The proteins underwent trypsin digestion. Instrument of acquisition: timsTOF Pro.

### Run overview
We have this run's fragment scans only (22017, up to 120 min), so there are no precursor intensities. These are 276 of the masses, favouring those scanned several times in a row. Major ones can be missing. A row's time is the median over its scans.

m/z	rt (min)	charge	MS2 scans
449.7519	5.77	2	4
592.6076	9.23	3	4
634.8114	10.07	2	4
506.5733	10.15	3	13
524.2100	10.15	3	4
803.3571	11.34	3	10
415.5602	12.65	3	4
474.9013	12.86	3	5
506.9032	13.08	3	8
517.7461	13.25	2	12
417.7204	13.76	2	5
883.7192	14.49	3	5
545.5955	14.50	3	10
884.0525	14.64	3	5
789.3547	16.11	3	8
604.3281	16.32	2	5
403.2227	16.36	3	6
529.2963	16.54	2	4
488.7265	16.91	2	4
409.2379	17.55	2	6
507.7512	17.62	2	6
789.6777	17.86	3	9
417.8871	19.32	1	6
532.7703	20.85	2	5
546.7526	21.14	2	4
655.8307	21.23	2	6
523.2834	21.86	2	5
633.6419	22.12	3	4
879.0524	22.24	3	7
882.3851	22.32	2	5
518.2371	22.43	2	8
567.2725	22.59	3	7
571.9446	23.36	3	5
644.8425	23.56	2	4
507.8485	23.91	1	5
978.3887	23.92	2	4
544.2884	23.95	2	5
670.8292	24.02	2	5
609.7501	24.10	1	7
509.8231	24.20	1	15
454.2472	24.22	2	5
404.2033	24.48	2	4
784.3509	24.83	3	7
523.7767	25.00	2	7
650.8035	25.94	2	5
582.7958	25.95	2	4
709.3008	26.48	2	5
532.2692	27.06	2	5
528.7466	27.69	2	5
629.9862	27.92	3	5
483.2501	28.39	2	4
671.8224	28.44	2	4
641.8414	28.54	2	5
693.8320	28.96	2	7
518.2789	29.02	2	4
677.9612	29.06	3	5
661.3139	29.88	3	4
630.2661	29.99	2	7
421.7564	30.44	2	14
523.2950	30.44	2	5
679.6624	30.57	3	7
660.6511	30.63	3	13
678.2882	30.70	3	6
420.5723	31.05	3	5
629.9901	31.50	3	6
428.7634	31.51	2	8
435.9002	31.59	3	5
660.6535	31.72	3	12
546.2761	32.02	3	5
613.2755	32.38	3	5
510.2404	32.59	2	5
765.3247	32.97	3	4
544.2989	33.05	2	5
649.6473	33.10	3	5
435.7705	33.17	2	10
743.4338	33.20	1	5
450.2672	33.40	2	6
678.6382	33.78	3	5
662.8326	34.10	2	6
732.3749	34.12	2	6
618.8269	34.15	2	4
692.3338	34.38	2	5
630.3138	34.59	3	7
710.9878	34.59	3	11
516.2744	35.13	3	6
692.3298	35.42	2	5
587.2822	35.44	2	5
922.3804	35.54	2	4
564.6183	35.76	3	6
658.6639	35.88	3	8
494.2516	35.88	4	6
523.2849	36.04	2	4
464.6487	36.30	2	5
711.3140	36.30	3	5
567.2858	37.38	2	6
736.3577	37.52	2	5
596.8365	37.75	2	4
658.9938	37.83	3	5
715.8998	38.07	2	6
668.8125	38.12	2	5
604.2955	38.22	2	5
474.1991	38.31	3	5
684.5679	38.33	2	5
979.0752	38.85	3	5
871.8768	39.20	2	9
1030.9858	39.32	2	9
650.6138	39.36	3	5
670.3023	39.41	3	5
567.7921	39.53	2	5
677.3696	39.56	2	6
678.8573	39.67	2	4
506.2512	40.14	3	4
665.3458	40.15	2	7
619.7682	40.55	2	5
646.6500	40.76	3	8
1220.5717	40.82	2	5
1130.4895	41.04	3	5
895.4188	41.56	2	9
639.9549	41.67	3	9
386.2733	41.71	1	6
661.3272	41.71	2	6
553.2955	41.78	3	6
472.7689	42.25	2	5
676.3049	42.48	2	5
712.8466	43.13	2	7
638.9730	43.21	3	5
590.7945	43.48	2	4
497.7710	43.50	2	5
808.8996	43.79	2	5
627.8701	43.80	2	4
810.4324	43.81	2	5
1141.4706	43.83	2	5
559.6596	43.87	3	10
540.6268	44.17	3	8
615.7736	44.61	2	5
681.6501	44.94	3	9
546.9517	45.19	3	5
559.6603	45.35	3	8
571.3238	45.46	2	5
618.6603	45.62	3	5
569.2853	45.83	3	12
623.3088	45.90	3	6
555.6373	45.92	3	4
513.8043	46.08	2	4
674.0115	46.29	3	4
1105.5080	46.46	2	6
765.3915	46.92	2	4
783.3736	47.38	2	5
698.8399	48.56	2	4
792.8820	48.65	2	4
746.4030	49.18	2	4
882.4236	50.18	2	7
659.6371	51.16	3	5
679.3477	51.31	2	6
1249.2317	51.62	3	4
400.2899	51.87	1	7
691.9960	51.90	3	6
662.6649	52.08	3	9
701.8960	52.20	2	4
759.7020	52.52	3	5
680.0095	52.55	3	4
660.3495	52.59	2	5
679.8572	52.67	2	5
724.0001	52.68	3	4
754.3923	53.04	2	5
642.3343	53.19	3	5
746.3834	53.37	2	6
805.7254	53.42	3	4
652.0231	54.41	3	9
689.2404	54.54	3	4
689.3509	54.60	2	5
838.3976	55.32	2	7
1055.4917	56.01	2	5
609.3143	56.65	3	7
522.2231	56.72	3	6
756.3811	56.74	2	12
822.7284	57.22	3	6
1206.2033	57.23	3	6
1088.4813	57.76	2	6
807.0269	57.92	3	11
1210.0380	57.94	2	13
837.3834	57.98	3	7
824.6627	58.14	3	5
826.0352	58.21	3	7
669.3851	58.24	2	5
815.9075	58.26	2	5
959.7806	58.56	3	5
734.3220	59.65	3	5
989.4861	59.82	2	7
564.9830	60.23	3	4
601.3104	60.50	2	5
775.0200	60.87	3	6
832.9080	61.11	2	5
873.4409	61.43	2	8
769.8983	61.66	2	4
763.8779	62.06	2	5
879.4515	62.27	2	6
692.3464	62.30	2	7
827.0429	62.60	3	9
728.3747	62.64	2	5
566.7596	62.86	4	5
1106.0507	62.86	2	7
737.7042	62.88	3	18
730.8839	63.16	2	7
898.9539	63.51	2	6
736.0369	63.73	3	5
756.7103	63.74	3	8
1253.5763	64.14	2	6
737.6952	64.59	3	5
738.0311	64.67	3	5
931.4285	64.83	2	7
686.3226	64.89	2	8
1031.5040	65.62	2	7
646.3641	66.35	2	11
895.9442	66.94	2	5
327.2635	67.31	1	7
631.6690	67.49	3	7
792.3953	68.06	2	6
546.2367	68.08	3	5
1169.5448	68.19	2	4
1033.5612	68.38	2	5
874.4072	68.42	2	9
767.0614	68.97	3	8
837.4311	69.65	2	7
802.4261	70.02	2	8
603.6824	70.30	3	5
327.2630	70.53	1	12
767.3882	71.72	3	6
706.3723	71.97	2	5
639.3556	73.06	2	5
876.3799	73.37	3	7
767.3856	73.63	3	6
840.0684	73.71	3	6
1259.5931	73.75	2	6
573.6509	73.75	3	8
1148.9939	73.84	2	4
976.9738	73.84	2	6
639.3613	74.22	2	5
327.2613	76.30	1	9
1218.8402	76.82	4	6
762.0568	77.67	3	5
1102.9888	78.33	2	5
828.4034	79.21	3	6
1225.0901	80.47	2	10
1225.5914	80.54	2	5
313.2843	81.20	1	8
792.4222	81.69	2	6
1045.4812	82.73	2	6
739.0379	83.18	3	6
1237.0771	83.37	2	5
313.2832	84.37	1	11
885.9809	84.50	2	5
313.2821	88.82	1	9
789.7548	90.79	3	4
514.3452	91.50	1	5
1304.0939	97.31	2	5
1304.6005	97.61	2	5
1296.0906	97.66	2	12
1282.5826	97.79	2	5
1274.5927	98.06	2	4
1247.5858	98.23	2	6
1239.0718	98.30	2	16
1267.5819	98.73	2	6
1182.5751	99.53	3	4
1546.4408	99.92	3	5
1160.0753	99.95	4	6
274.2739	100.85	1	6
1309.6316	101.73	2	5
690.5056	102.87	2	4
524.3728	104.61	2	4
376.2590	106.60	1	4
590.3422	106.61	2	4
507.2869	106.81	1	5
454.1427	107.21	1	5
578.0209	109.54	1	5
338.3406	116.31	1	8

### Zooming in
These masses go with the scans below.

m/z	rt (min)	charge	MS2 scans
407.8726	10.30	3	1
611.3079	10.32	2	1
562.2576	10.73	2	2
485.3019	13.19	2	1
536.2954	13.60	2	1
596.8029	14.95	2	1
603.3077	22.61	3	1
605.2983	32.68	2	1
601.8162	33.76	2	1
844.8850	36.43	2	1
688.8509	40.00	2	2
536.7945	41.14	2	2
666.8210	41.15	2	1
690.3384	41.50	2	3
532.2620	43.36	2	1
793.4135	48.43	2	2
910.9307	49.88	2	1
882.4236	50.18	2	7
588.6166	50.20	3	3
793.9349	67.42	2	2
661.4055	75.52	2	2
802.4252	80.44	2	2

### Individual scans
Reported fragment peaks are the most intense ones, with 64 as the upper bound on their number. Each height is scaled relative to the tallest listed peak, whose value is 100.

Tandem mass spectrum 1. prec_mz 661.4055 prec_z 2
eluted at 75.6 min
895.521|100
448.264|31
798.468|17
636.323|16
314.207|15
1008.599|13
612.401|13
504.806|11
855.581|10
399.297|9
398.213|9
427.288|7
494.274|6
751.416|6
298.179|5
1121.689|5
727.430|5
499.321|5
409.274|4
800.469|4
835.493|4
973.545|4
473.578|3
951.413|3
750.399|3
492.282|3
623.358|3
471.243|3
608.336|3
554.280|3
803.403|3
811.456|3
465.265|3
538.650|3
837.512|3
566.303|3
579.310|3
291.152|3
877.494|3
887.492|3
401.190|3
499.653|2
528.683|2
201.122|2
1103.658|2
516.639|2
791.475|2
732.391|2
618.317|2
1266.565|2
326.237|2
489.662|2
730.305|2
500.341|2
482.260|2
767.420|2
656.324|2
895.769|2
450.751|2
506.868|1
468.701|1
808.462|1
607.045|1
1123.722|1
Matches:
1) TVILPADLPAALK (confidence 0.99)
Ion assignments:
ion	m/z
y5	499.321
y6	612.401
y7	727.430
y8	798.468
y9	895.521
y9^2+	448.264
y10	1008.599
y10^2+	504.806
y11	1121.689
b2	201.122
b3	314.207
b4	427.288
b4-18	409.274
a4	399.297

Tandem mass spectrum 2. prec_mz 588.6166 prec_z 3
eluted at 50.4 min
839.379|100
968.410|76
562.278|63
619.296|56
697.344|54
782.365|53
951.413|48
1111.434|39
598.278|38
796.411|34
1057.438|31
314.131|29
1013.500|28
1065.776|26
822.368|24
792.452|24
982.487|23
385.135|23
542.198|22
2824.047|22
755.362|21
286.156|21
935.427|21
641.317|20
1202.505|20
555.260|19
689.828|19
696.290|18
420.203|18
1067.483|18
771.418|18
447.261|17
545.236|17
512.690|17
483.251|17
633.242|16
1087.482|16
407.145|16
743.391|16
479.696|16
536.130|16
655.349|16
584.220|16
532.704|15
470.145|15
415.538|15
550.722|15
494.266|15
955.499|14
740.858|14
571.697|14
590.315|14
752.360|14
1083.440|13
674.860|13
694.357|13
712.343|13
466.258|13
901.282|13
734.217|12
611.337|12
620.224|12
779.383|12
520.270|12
Matches:
1) VANPTDVVEGYGDVSNK (confidence 0.99)
Ion assignments:
ion	m/z
y4	447.261
y5	562.278
y6	619.296
y7	782.365
y8	839.379
y8^2+	420.203
y9	968.410
y10	1067.483
b5	483.251
b6	598.278
b7	697.344
b8	796.411
b10	982.487
y8-17	822.368
y9-17	951.413
b8-17	779.383
internal-PTD	314.131

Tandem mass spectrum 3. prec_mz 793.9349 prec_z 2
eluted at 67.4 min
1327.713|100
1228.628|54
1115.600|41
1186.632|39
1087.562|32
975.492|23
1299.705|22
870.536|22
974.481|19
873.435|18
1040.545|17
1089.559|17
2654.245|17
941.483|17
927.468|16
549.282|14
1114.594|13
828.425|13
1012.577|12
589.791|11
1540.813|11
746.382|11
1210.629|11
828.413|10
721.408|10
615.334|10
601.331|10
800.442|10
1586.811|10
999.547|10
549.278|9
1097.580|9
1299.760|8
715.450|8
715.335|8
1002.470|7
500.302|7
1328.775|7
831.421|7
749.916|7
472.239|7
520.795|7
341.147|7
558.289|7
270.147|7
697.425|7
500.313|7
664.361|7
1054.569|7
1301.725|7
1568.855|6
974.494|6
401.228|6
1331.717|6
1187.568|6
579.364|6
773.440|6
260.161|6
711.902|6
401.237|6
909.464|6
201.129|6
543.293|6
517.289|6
Matches:
1) SSILVITREDGGVIGA (confidence 0.99)
Ion assignments:
ion	m/z
y3	260.161
y9	873.435
y10	974.494
y11	1087.562
y12	1186.632
y13	1299.705
b4	401.237
b5	500.313
b8	870.536
b9^2+	500.302
b10	1114.594
b12	1228.628
b13	1327.713
b13^2+	664.361
b3-18	270.147
b10-17	1097.580
b10-17^2+	549.282
b12-18	1210.629
b14-18^2+	711.902

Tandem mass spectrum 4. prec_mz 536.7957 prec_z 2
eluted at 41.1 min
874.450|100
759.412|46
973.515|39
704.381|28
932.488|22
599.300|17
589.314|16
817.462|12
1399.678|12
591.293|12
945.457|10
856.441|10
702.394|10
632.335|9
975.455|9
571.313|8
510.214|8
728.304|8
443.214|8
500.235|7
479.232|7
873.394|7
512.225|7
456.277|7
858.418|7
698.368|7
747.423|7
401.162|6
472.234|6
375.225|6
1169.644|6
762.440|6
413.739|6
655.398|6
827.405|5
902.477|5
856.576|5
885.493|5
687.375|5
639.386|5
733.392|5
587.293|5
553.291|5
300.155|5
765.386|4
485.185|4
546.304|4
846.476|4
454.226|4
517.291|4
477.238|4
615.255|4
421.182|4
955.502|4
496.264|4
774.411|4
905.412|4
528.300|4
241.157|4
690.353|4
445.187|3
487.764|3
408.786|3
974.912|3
Matches:
1) VVDGLDVVEK (confidence 0.99)
Ion assignments:
ion	m/z
y3	375.225
y5	589.314
y6	702.394
y7	759.412
y8	874.450
y9	973.515
b6	599.300
b7	698.368
y4-18	456.277
y5-18	571.313
y8-18	856.441
y9-18	955.502
internal-DGLD	401.162
internal-DVVE	443.214

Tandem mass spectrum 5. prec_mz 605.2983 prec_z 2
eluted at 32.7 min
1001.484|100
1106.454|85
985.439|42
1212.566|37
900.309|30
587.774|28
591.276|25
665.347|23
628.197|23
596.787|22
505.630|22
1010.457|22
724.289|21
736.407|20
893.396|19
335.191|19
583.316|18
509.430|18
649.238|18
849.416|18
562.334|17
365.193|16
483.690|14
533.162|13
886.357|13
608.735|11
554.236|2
Matches:
1) AHVGDFTFTSK (confidence 0.90)
Ion assignments:
ion	m/z
y3	335.191
y5	583.316
y9	1001.484
b4	365.193
prec-17^2+	596.787

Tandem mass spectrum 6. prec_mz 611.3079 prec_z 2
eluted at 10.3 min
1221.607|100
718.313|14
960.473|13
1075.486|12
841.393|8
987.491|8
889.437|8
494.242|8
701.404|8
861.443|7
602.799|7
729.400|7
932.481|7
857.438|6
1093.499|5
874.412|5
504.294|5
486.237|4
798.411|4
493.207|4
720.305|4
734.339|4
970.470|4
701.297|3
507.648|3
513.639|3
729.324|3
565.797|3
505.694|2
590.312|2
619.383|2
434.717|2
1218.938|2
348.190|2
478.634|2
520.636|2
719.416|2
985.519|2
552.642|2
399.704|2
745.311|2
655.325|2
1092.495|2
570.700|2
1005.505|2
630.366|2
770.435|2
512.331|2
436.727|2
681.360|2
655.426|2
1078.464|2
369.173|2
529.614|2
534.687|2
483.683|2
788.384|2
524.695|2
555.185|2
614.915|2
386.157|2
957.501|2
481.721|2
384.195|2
Matches:
1) AYLRPQC(cam)ADK (confidence 0.99)
Ion assignments:
ion	m/z
y4	493.207
y6	718.313
y7	874.412
y8	987.491
b3	348.190
b4	504.294
b6	729.400
b7	889.437
b8	960.473
b9	1075.486
y6-17	701.297
y8-17	970.470
a6	701.404
prec-17^2+	602.799

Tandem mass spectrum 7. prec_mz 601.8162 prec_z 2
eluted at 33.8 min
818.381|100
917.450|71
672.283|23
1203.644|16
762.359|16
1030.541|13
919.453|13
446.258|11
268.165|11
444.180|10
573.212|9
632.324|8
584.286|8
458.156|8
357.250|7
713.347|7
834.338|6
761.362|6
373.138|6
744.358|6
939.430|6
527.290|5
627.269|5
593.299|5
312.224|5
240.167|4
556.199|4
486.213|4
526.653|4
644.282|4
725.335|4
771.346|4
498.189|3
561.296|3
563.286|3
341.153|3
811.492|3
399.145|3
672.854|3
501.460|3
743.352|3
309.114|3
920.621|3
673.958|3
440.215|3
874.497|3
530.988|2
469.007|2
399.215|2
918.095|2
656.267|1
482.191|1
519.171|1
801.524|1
Matches:
1) ATIVGEADAEVK (confidence 0.99)
Ion assignments:
ion	m/z
y4	446.258
y5	561.296
y6	632.324
y7	761.362
y8	818.381
y9	917.450
y10	1030.541
y7-18	743.352
b3-18	268.165
b10-18	939.430
prec-17^2+	593.299

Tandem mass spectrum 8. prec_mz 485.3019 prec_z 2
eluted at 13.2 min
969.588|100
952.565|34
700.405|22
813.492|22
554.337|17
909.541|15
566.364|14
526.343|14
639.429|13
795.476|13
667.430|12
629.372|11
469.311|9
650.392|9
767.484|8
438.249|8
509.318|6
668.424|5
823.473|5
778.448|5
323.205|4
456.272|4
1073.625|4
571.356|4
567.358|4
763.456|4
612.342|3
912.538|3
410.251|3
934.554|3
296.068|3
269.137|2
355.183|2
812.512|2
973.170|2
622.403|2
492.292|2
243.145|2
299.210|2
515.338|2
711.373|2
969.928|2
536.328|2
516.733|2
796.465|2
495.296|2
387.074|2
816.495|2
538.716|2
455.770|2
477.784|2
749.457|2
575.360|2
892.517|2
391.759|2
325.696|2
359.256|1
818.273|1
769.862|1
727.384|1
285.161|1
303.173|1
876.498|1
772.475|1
Matches:
1) RLANVIQR (confidence 0.99)
Ion assignments:
ion	m/z
y2	303.173
y4	515.338
y5	629.372
y6	700.405
y7	813.492
b5	554.337
b6	667.430
b7	795.476
y5-17	612.342
y7-17	796.465
b4-17	438.249
b5-18	536.328
b6-17	650.392
b7-17	778.448
a5	526.343
a6	639.429
a7	767.484
prec	969.588

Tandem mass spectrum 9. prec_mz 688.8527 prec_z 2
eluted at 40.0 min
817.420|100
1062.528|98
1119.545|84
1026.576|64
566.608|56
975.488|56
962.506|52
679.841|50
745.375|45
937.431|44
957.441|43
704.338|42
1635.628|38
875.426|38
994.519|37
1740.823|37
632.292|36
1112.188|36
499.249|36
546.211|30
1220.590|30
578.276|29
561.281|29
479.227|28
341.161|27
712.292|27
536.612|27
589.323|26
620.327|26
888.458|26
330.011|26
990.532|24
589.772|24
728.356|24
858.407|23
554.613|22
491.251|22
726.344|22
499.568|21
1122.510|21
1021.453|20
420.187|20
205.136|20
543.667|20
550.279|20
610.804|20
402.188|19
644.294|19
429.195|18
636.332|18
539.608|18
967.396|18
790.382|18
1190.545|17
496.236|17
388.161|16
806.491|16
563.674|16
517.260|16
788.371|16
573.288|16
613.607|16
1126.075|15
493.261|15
Matches:
1) GVTGSSALDVDEVK (confidence 0.99)
Ion assignments:
ion	m/z
y5	589.323
y6	704.338
y7	817.420
y8	888.458
y9	975.488
y10	1062.528
y11	1119.545
y12	1220.590
y12^2+	610.804
b5	402.188
b9	788.371
prec-18^2+	679.841

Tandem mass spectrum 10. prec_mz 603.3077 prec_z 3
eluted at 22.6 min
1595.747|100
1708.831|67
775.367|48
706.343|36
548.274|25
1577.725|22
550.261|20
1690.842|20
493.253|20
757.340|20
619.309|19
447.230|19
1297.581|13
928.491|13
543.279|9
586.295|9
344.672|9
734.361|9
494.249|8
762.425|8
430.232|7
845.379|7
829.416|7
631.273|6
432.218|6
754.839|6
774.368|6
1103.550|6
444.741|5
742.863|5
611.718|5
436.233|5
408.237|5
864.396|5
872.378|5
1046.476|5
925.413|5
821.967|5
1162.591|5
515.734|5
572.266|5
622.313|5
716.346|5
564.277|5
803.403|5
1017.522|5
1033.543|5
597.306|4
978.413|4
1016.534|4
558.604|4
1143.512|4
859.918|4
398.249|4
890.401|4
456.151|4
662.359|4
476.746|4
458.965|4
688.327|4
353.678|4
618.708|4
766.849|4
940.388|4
Matches: no reliable match

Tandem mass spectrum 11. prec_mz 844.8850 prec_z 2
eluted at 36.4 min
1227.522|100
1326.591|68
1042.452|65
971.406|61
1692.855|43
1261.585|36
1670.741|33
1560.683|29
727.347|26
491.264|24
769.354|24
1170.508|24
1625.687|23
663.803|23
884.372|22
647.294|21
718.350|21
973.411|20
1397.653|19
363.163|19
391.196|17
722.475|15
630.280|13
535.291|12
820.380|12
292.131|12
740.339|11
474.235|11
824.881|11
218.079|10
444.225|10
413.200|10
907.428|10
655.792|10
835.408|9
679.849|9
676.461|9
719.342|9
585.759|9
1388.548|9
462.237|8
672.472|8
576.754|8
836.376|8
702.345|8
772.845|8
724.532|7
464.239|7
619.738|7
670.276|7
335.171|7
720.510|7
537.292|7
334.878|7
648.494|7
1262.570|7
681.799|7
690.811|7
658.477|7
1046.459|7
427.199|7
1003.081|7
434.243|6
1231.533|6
Matches:
1) GAYAVGQASDM(ox)SSFGPK (confidence 0.99)
Ion assignments:
ion	m/z
y5	535.291
y7	769.354
y8	884.372
y9	971.406
y10	1042.452
y11	1170.508
y11^2+	585.759
y12	1227.522
y13	1326.591
y13^2+	663.803
y14	1397.653
y15	1560.683
b3	292.131
b4	363.163
b5	462.237
b8	718.350
y8-64	820.380
y11-18^2+	576.754
y14-17^2+	690.811
b5-18	444.225
b7-17	630.280
a4	335.171
prec-17^2+	836.376
internal-YAVG	391.196

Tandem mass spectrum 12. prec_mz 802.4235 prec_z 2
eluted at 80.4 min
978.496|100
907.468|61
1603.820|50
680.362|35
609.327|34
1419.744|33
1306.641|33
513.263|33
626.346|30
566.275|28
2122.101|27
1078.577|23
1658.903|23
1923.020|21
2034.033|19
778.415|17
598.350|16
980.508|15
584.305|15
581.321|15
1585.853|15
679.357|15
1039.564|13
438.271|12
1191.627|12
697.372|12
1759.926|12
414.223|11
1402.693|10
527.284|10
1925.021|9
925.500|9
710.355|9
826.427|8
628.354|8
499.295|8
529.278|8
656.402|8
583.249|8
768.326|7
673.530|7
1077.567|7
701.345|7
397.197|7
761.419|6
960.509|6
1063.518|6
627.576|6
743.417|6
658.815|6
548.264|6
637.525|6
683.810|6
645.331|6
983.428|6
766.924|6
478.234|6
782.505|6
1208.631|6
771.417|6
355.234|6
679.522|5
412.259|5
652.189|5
Matches:
1) AILDNVAEVLSASSSK (confidence 0.99)
Ion assignments:
ion	m/z
y6	566.275
y7	679.357
y8	778.415
y9	907.468
y10	978.496
y11	1077.567
y12	1191.627
y13	1306.641
y14	1419.744
y14^2+	710.355
y15^2+	766.924
b5	527.284
b6	626.346
b7	697.372
b8	826.427
b9	925.500
y6-18	548.264
y8-17	761.419
y10-18	960.509
y14-17	1402.693
b6-17	609.327
b7-17	680.362
a6	598.350

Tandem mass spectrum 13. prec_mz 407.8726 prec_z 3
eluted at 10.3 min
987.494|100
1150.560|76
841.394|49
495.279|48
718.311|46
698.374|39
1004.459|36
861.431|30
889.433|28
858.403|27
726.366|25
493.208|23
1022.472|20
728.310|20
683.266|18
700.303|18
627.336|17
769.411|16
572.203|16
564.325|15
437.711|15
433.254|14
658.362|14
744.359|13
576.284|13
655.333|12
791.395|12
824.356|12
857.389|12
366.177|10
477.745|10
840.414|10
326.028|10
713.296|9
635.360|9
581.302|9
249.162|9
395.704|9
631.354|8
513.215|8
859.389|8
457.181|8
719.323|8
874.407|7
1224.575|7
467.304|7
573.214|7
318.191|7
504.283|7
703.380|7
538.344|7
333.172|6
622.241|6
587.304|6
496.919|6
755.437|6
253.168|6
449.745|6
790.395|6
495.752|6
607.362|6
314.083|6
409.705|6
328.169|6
The same neutral mass as scan 6, at another charge and at about the same time. Shared peaks include scan 6's b4, b7, y4, y6, y7 and y8.
Matches:
1) AYLRPQC(cam)ADK (confidence 0.98)
Ion assignments:
ion	m/z
y3	333.172
y4	493.208
y6	718.311
y7	874.407
y7^2+	437.711
y8	987.494
y9	1150.560
b4	504.283
b7	889.433
y6-18	700.303
y7-17	857.389
a7	861.431
internal-YLR	433.254
internal-PQC(cam)A	457.181

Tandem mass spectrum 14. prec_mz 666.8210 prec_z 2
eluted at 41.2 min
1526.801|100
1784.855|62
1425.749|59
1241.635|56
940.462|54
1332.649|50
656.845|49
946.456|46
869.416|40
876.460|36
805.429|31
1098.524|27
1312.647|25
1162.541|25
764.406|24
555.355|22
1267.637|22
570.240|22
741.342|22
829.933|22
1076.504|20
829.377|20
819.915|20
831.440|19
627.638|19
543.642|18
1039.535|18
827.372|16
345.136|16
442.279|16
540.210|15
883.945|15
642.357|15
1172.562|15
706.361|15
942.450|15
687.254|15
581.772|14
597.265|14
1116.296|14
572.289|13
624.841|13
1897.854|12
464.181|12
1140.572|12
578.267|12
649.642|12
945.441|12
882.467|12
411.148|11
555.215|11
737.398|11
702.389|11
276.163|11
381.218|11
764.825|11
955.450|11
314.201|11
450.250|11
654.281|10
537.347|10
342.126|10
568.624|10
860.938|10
Matches:
1) GLSEDEM(ox)LPVAR (confidence 0.90)
Ion assignments:
ion	m/z
y4	442.279
y5	555.355
y6	702.389
y7	831.440
y8	946.456
y10	1162.541
y10^2+	581.772
y8-64	882.467
b8-64	827.372
prec	1332.649
Likely co-fragmented peptide: TNEETIATTVAYANAM(ox)RK/3 at m/z 667.34, with y3 450.250, y6 706.361, y8 940.462, y9 1039.535, y10 1140.572, y13 1425.749, y14 1526.801

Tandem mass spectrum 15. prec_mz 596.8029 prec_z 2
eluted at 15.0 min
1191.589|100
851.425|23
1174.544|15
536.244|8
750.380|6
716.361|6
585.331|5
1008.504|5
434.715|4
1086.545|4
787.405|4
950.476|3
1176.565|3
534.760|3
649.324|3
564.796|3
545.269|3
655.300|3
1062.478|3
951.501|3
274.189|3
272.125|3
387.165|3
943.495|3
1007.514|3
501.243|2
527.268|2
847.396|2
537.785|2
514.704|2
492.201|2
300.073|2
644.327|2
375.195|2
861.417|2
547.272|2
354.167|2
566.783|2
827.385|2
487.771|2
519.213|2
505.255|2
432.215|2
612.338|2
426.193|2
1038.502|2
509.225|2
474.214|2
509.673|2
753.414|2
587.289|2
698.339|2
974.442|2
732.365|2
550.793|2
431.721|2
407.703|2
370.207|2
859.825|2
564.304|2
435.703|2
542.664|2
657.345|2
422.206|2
Matches:
1) ANGVTTLQGM(ox)GK (confidence 0.90)
Ion assignments:
ion	m/z
y5	536.244
y6	649.324
y7	750.380
y8	851.425
y9	950.476
y10	1007.514
b7	657.345
y5-17	519.213
y6-64	585.331
y7-18	732.365
b5-17	426.193
prec-64^2+	564.796

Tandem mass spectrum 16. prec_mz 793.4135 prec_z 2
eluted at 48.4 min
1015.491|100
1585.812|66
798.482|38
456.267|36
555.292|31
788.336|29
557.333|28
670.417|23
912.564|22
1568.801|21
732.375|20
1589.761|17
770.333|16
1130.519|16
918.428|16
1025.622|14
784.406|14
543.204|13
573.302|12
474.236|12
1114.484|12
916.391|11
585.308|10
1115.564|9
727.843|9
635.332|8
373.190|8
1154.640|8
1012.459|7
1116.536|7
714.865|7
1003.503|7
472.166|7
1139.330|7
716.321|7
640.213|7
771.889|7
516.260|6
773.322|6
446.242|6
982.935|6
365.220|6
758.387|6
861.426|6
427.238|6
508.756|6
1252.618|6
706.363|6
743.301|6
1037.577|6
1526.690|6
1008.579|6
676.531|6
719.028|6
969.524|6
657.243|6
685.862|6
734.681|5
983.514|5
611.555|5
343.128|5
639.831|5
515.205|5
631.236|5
Matches:
1) ASGTDENIQLTPAIR (confidence 0.99)
Ion assignments:
ion	m/z
y5	557.333
y6	670.417
y7	798.482
y10	1154.640
y11^2+	635.332
y12^2+	685.862
b8	788.336
b9	916.391
b11	1130.519
y9-17	1008.579
y11-17	1252.618
b6-18	543.204
b7-18	657.243
b8-18	770.333
b10-17	1012.459
prec-18^2+	784.406
Likely co-fragmented peptide: VIC(cam)TVPGEFPGAGQR/2 at m/z 794.40, with b4 474.236, b5 573.302, y6 585.308, y7 732.375, y9 918.428, y10 1015.491

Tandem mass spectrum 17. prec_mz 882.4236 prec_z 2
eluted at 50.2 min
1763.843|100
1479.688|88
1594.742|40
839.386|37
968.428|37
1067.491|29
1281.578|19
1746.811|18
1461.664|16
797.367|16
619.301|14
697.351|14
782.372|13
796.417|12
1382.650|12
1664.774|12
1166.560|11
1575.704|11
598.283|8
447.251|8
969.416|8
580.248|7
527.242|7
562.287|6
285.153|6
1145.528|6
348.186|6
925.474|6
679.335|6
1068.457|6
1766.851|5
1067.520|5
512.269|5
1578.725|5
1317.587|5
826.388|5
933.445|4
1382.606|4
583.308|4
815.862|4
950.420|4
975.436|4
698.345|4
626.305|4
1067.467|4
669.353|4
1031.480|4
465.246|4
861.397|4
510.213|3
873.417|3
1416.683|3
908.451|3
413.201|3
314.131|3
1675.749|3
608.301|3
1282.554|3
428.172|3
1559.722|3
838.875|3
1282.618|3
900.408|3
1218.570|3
Same neutral mass as scan 2, in a different charge state and at about the same time. Shared peaks include scan 2's b8, y4, y5, y6, y7, y8, y9 and y10.
Matches:
1) VANPTDVVEGYGDVSNK (confidence 0.99)
Ion assignments:
ion	m/z
y3	348.186
y4	447.251
y5	562.287
y6	619.301
y7	782.372
y8	839.386
y9	968.428
y10	1067.491
y11	1166.560
y12	1281.578
y13	1382.650
y14	1479.688
y15^2+	797.367
y16	1664.774
b3	285.153
b6	598.283
b7	697.351
b8	796.417
b9	925.474
b11	1145.528
b13	1317.587
b14	1416.683
y9-18	950.420
y14-18	1461.664
y15-18	1575.704
b5-18	465.246
b7-18	679.335
b9-17	908.451
a7	669.353
prec-18^2+	873.417
prec	1763.843
internal-PTD	314.131
internal-PTDV	413.201
internal-PTDVV	512.269

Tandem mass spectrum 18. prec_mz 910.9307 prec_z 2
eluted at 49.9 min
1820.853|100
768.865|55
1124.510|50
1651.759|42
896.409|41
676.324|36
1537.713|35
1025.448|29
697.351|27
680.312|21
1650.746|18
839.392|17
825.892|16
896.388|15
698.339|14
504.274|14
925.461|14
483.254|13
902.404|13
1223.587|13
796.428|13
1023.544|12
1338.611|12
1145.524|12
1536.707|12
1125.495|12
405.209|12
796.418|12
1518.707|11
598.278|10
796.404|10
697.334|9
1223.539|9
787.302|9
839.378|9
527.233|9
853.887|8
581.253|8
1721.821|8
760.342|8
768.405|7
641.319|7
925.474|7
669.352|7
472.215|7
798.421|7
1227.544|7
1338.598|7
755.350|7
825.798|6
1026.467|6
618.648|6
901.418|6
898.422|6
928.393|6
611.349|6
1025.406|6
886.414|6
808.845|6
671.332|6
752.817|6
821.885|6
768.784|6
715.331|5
Matches: no peptide assigned

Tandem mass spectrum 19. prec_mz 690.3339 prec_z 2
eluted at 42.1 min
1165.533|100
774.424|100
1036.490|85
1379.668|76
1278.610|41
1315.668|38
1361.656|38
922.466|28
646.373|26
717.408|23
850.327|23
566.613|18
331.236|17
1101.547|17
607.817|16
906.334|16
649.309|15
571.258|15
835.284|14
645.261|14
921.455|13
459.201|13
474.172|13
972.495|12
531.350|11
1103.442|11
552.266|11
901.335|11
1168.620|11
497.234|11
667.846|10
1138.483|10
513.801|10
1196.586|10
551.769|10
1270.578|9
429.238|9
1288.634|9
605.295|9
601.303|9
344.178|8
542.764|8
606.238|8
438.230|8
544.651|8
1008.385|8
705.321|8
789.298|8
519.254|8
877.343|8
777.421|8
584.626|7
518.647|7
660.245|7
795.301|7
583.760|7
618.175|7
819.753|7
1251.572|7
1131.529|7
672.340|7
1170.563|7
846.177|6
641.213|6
Matches:
1) TLEDM(ox)GADSIAIK (confidence 0.99)
Ion assignments:
ion	m/z
y3	331.236
y5	531.350
y6	646.373
y7	717.408
y8	774.424
y9	921.455
y10	1036.490
y11	1165.533
y12	1278.610
b3	344.178
b4	459.201
b5	606.238
y10-64	972.495
b6-18	645.261
prec	1379.668

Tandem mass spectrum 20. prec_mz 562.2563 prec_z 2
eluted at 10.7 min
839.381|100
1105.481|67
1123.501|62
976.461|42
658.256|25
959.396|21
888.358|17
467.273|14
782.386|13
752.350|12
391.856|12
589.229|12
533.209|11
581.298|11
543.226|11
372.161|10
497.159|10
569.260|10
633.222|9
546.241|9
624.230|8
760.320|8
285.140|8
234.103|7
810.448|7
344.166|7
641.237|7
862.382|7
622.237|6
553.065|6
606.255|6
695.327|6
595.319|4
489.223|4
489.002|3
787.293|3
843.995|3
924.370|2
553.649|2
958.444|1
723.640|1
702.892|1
Matches:
1) FHSGNDFTAK (confidence 0.99)
Ion assignments:
ion	m/z
y5	581.298
y6	695.327
y7	752.350
y8	839.381
y9	976.461
b2	285.140
b3	372.161
b5	543.226
b6	658.256
y9-18	958.444
b6-17	641.237
b7-18	787.293
b8-18	888.358
b9-18	959.396
a3	344.166
prec	1123.501

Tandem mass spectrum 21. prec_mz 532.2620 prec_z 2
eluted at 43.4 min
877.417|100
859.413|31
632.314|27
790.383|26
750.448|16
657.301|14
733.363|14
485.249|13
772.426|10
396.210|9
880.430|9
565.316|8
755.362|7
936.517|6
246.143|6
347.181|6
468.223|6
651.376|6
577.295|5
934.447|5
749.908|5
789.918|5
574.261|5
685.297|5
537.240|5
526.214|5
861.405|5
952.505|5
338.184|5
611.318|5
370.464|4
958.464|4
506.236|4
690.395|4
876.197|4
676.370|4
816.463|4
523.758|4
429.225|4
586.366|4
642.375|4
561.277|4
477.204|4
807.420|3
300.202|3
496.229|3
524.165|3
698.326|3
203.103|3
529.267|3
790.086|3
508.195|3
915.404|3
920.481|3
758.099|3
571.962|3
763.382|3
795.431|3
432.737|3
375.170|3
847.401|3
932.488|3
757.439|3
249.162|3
Matches:
1) SVSGTFFYR (confidence 0.99)
Ion assignments:
ion	m/z
y2	338.184
y3	485.249
y4	632.314
y5	733.363
y6	790.383
y7	877.417
y3-17	468.223
y7-18	859.413
y8-18	958.464
a3	246.143

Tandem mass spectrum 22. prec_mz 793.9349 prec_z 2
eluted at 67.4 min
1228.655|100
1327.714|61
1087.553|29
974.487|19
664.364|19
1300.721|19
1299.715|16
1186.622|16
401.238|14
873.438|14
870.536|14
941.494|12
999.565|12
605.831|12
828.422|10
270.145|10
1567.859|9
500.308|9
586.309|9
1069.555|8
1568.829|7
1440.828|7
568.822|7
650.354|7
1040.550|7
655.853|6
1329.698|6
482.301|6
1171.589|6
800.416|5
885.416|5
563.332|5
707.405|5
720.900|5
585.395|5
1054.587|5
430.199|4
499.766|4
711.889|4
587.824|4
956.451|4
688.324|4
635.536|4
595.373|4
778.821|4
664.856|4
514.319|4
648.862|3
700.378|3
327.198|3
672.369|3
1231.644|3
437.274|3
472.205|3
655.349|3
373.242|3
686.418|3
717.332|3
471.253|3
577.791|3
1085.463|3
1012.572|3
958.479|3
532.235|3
Same precursor as scan 3 and at about the same time. The peaks in common include that scan's b12, b13, b13^2+, y9, y10, y11, y12 and y13.
Matches:
1) SSILVITREDGGVIGA (confidence 0.99)
Ion assignments:
ion	m/z
y8	717.332
y9	873.438
y10	974.487
y11	1087.553
y12	1186.622
y13	1299.715
y13^2+	650.354
b4	401.238
b5	500.308
b8	870.536
b9	999.565
b11^2+	586.309
b12	1228.655
b13	1327.714
b13^2+	664.364
b14	1440.828
b14^2+	720.900
y11-18	1069.555
b3-18	270.145
b5-18	482.301
b6-18	595.373
b12-18^2+	605.831
b13-18^2+	655.349
b13-17^2+	655.853
b14-18^2+	711.889
a4	373.242
internal-GGVI	327.198
y13 isotope	1300.721

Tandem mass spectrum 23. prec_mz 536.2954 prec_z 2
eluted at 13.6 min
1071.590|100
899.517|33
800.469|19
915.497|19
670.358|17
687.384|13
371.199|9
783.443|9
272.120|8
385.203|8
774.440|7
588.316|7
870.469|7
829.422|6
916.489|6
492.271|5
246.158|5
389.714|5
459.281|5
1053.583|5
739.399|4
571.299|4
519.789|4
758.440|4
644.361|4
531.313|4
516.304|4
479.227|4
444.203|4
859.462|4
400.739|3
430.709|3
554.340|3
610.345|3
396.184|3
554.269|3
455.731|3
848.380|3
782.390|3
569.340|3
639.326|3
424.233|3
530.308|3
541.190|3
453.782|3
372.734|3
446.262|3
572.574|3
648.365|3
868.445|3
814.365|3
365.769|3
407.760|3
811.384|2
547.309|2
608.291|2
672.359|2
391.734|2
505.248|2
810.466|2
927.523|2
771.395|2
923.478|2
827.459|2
Matches:
1) GDVIVEAGRR (confidence 0.90)
Ion assignments:
ion	m/z
y4	459.281
y5	588.316
y6	687.384
y7	800.469
y7^2+	400.739
y8	899.517
b3	272.120
b4	385.203
y5-17	571.299
y6-17	670.358
y7-17	783.443
y7-18^2+	391.734

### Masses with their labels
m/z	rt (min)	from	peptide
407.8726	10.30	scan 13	AYLRPQC(cam)ADK
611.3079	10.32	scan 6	AYLRPQC(cam)ADK
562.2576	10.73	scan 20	FHSGNDFTAK
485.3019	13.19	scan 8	RLANVIQR
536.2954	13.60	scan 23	GDVIVEAGRR
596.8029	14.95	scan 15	ANGVTTLQGM(ox)GK
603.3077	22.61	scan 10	unknown
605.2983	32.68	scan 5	AHVGDFTFTSK
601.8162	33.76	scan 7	ATIVGEADAEVK
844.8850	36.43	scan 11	GAYAVGQASDM(ox)SSFGPK
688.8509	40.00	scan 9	GVTGSSALDVDEVK
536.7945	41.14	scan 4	VVDGLDVVEK
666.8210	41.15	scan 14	GLSEDEM(ox)LPVAR
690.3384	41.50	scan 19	TLEDM(ox)GADSIAIK
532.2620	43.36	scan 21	SVSGTFFYR
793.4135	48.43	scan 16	ASGTDENIQLTPAIR
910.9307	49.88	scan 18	unknown
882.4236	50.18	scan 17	VANPTDVVEGYGDVSNK
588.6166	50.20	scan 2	VANPTDVVEGYGDVSNK
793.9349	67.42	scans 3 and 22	SSILVITREDGGVIGA
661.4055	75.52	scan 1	TVILPADLPAALK
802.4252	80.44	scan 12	AILDNVAEVLSASSSK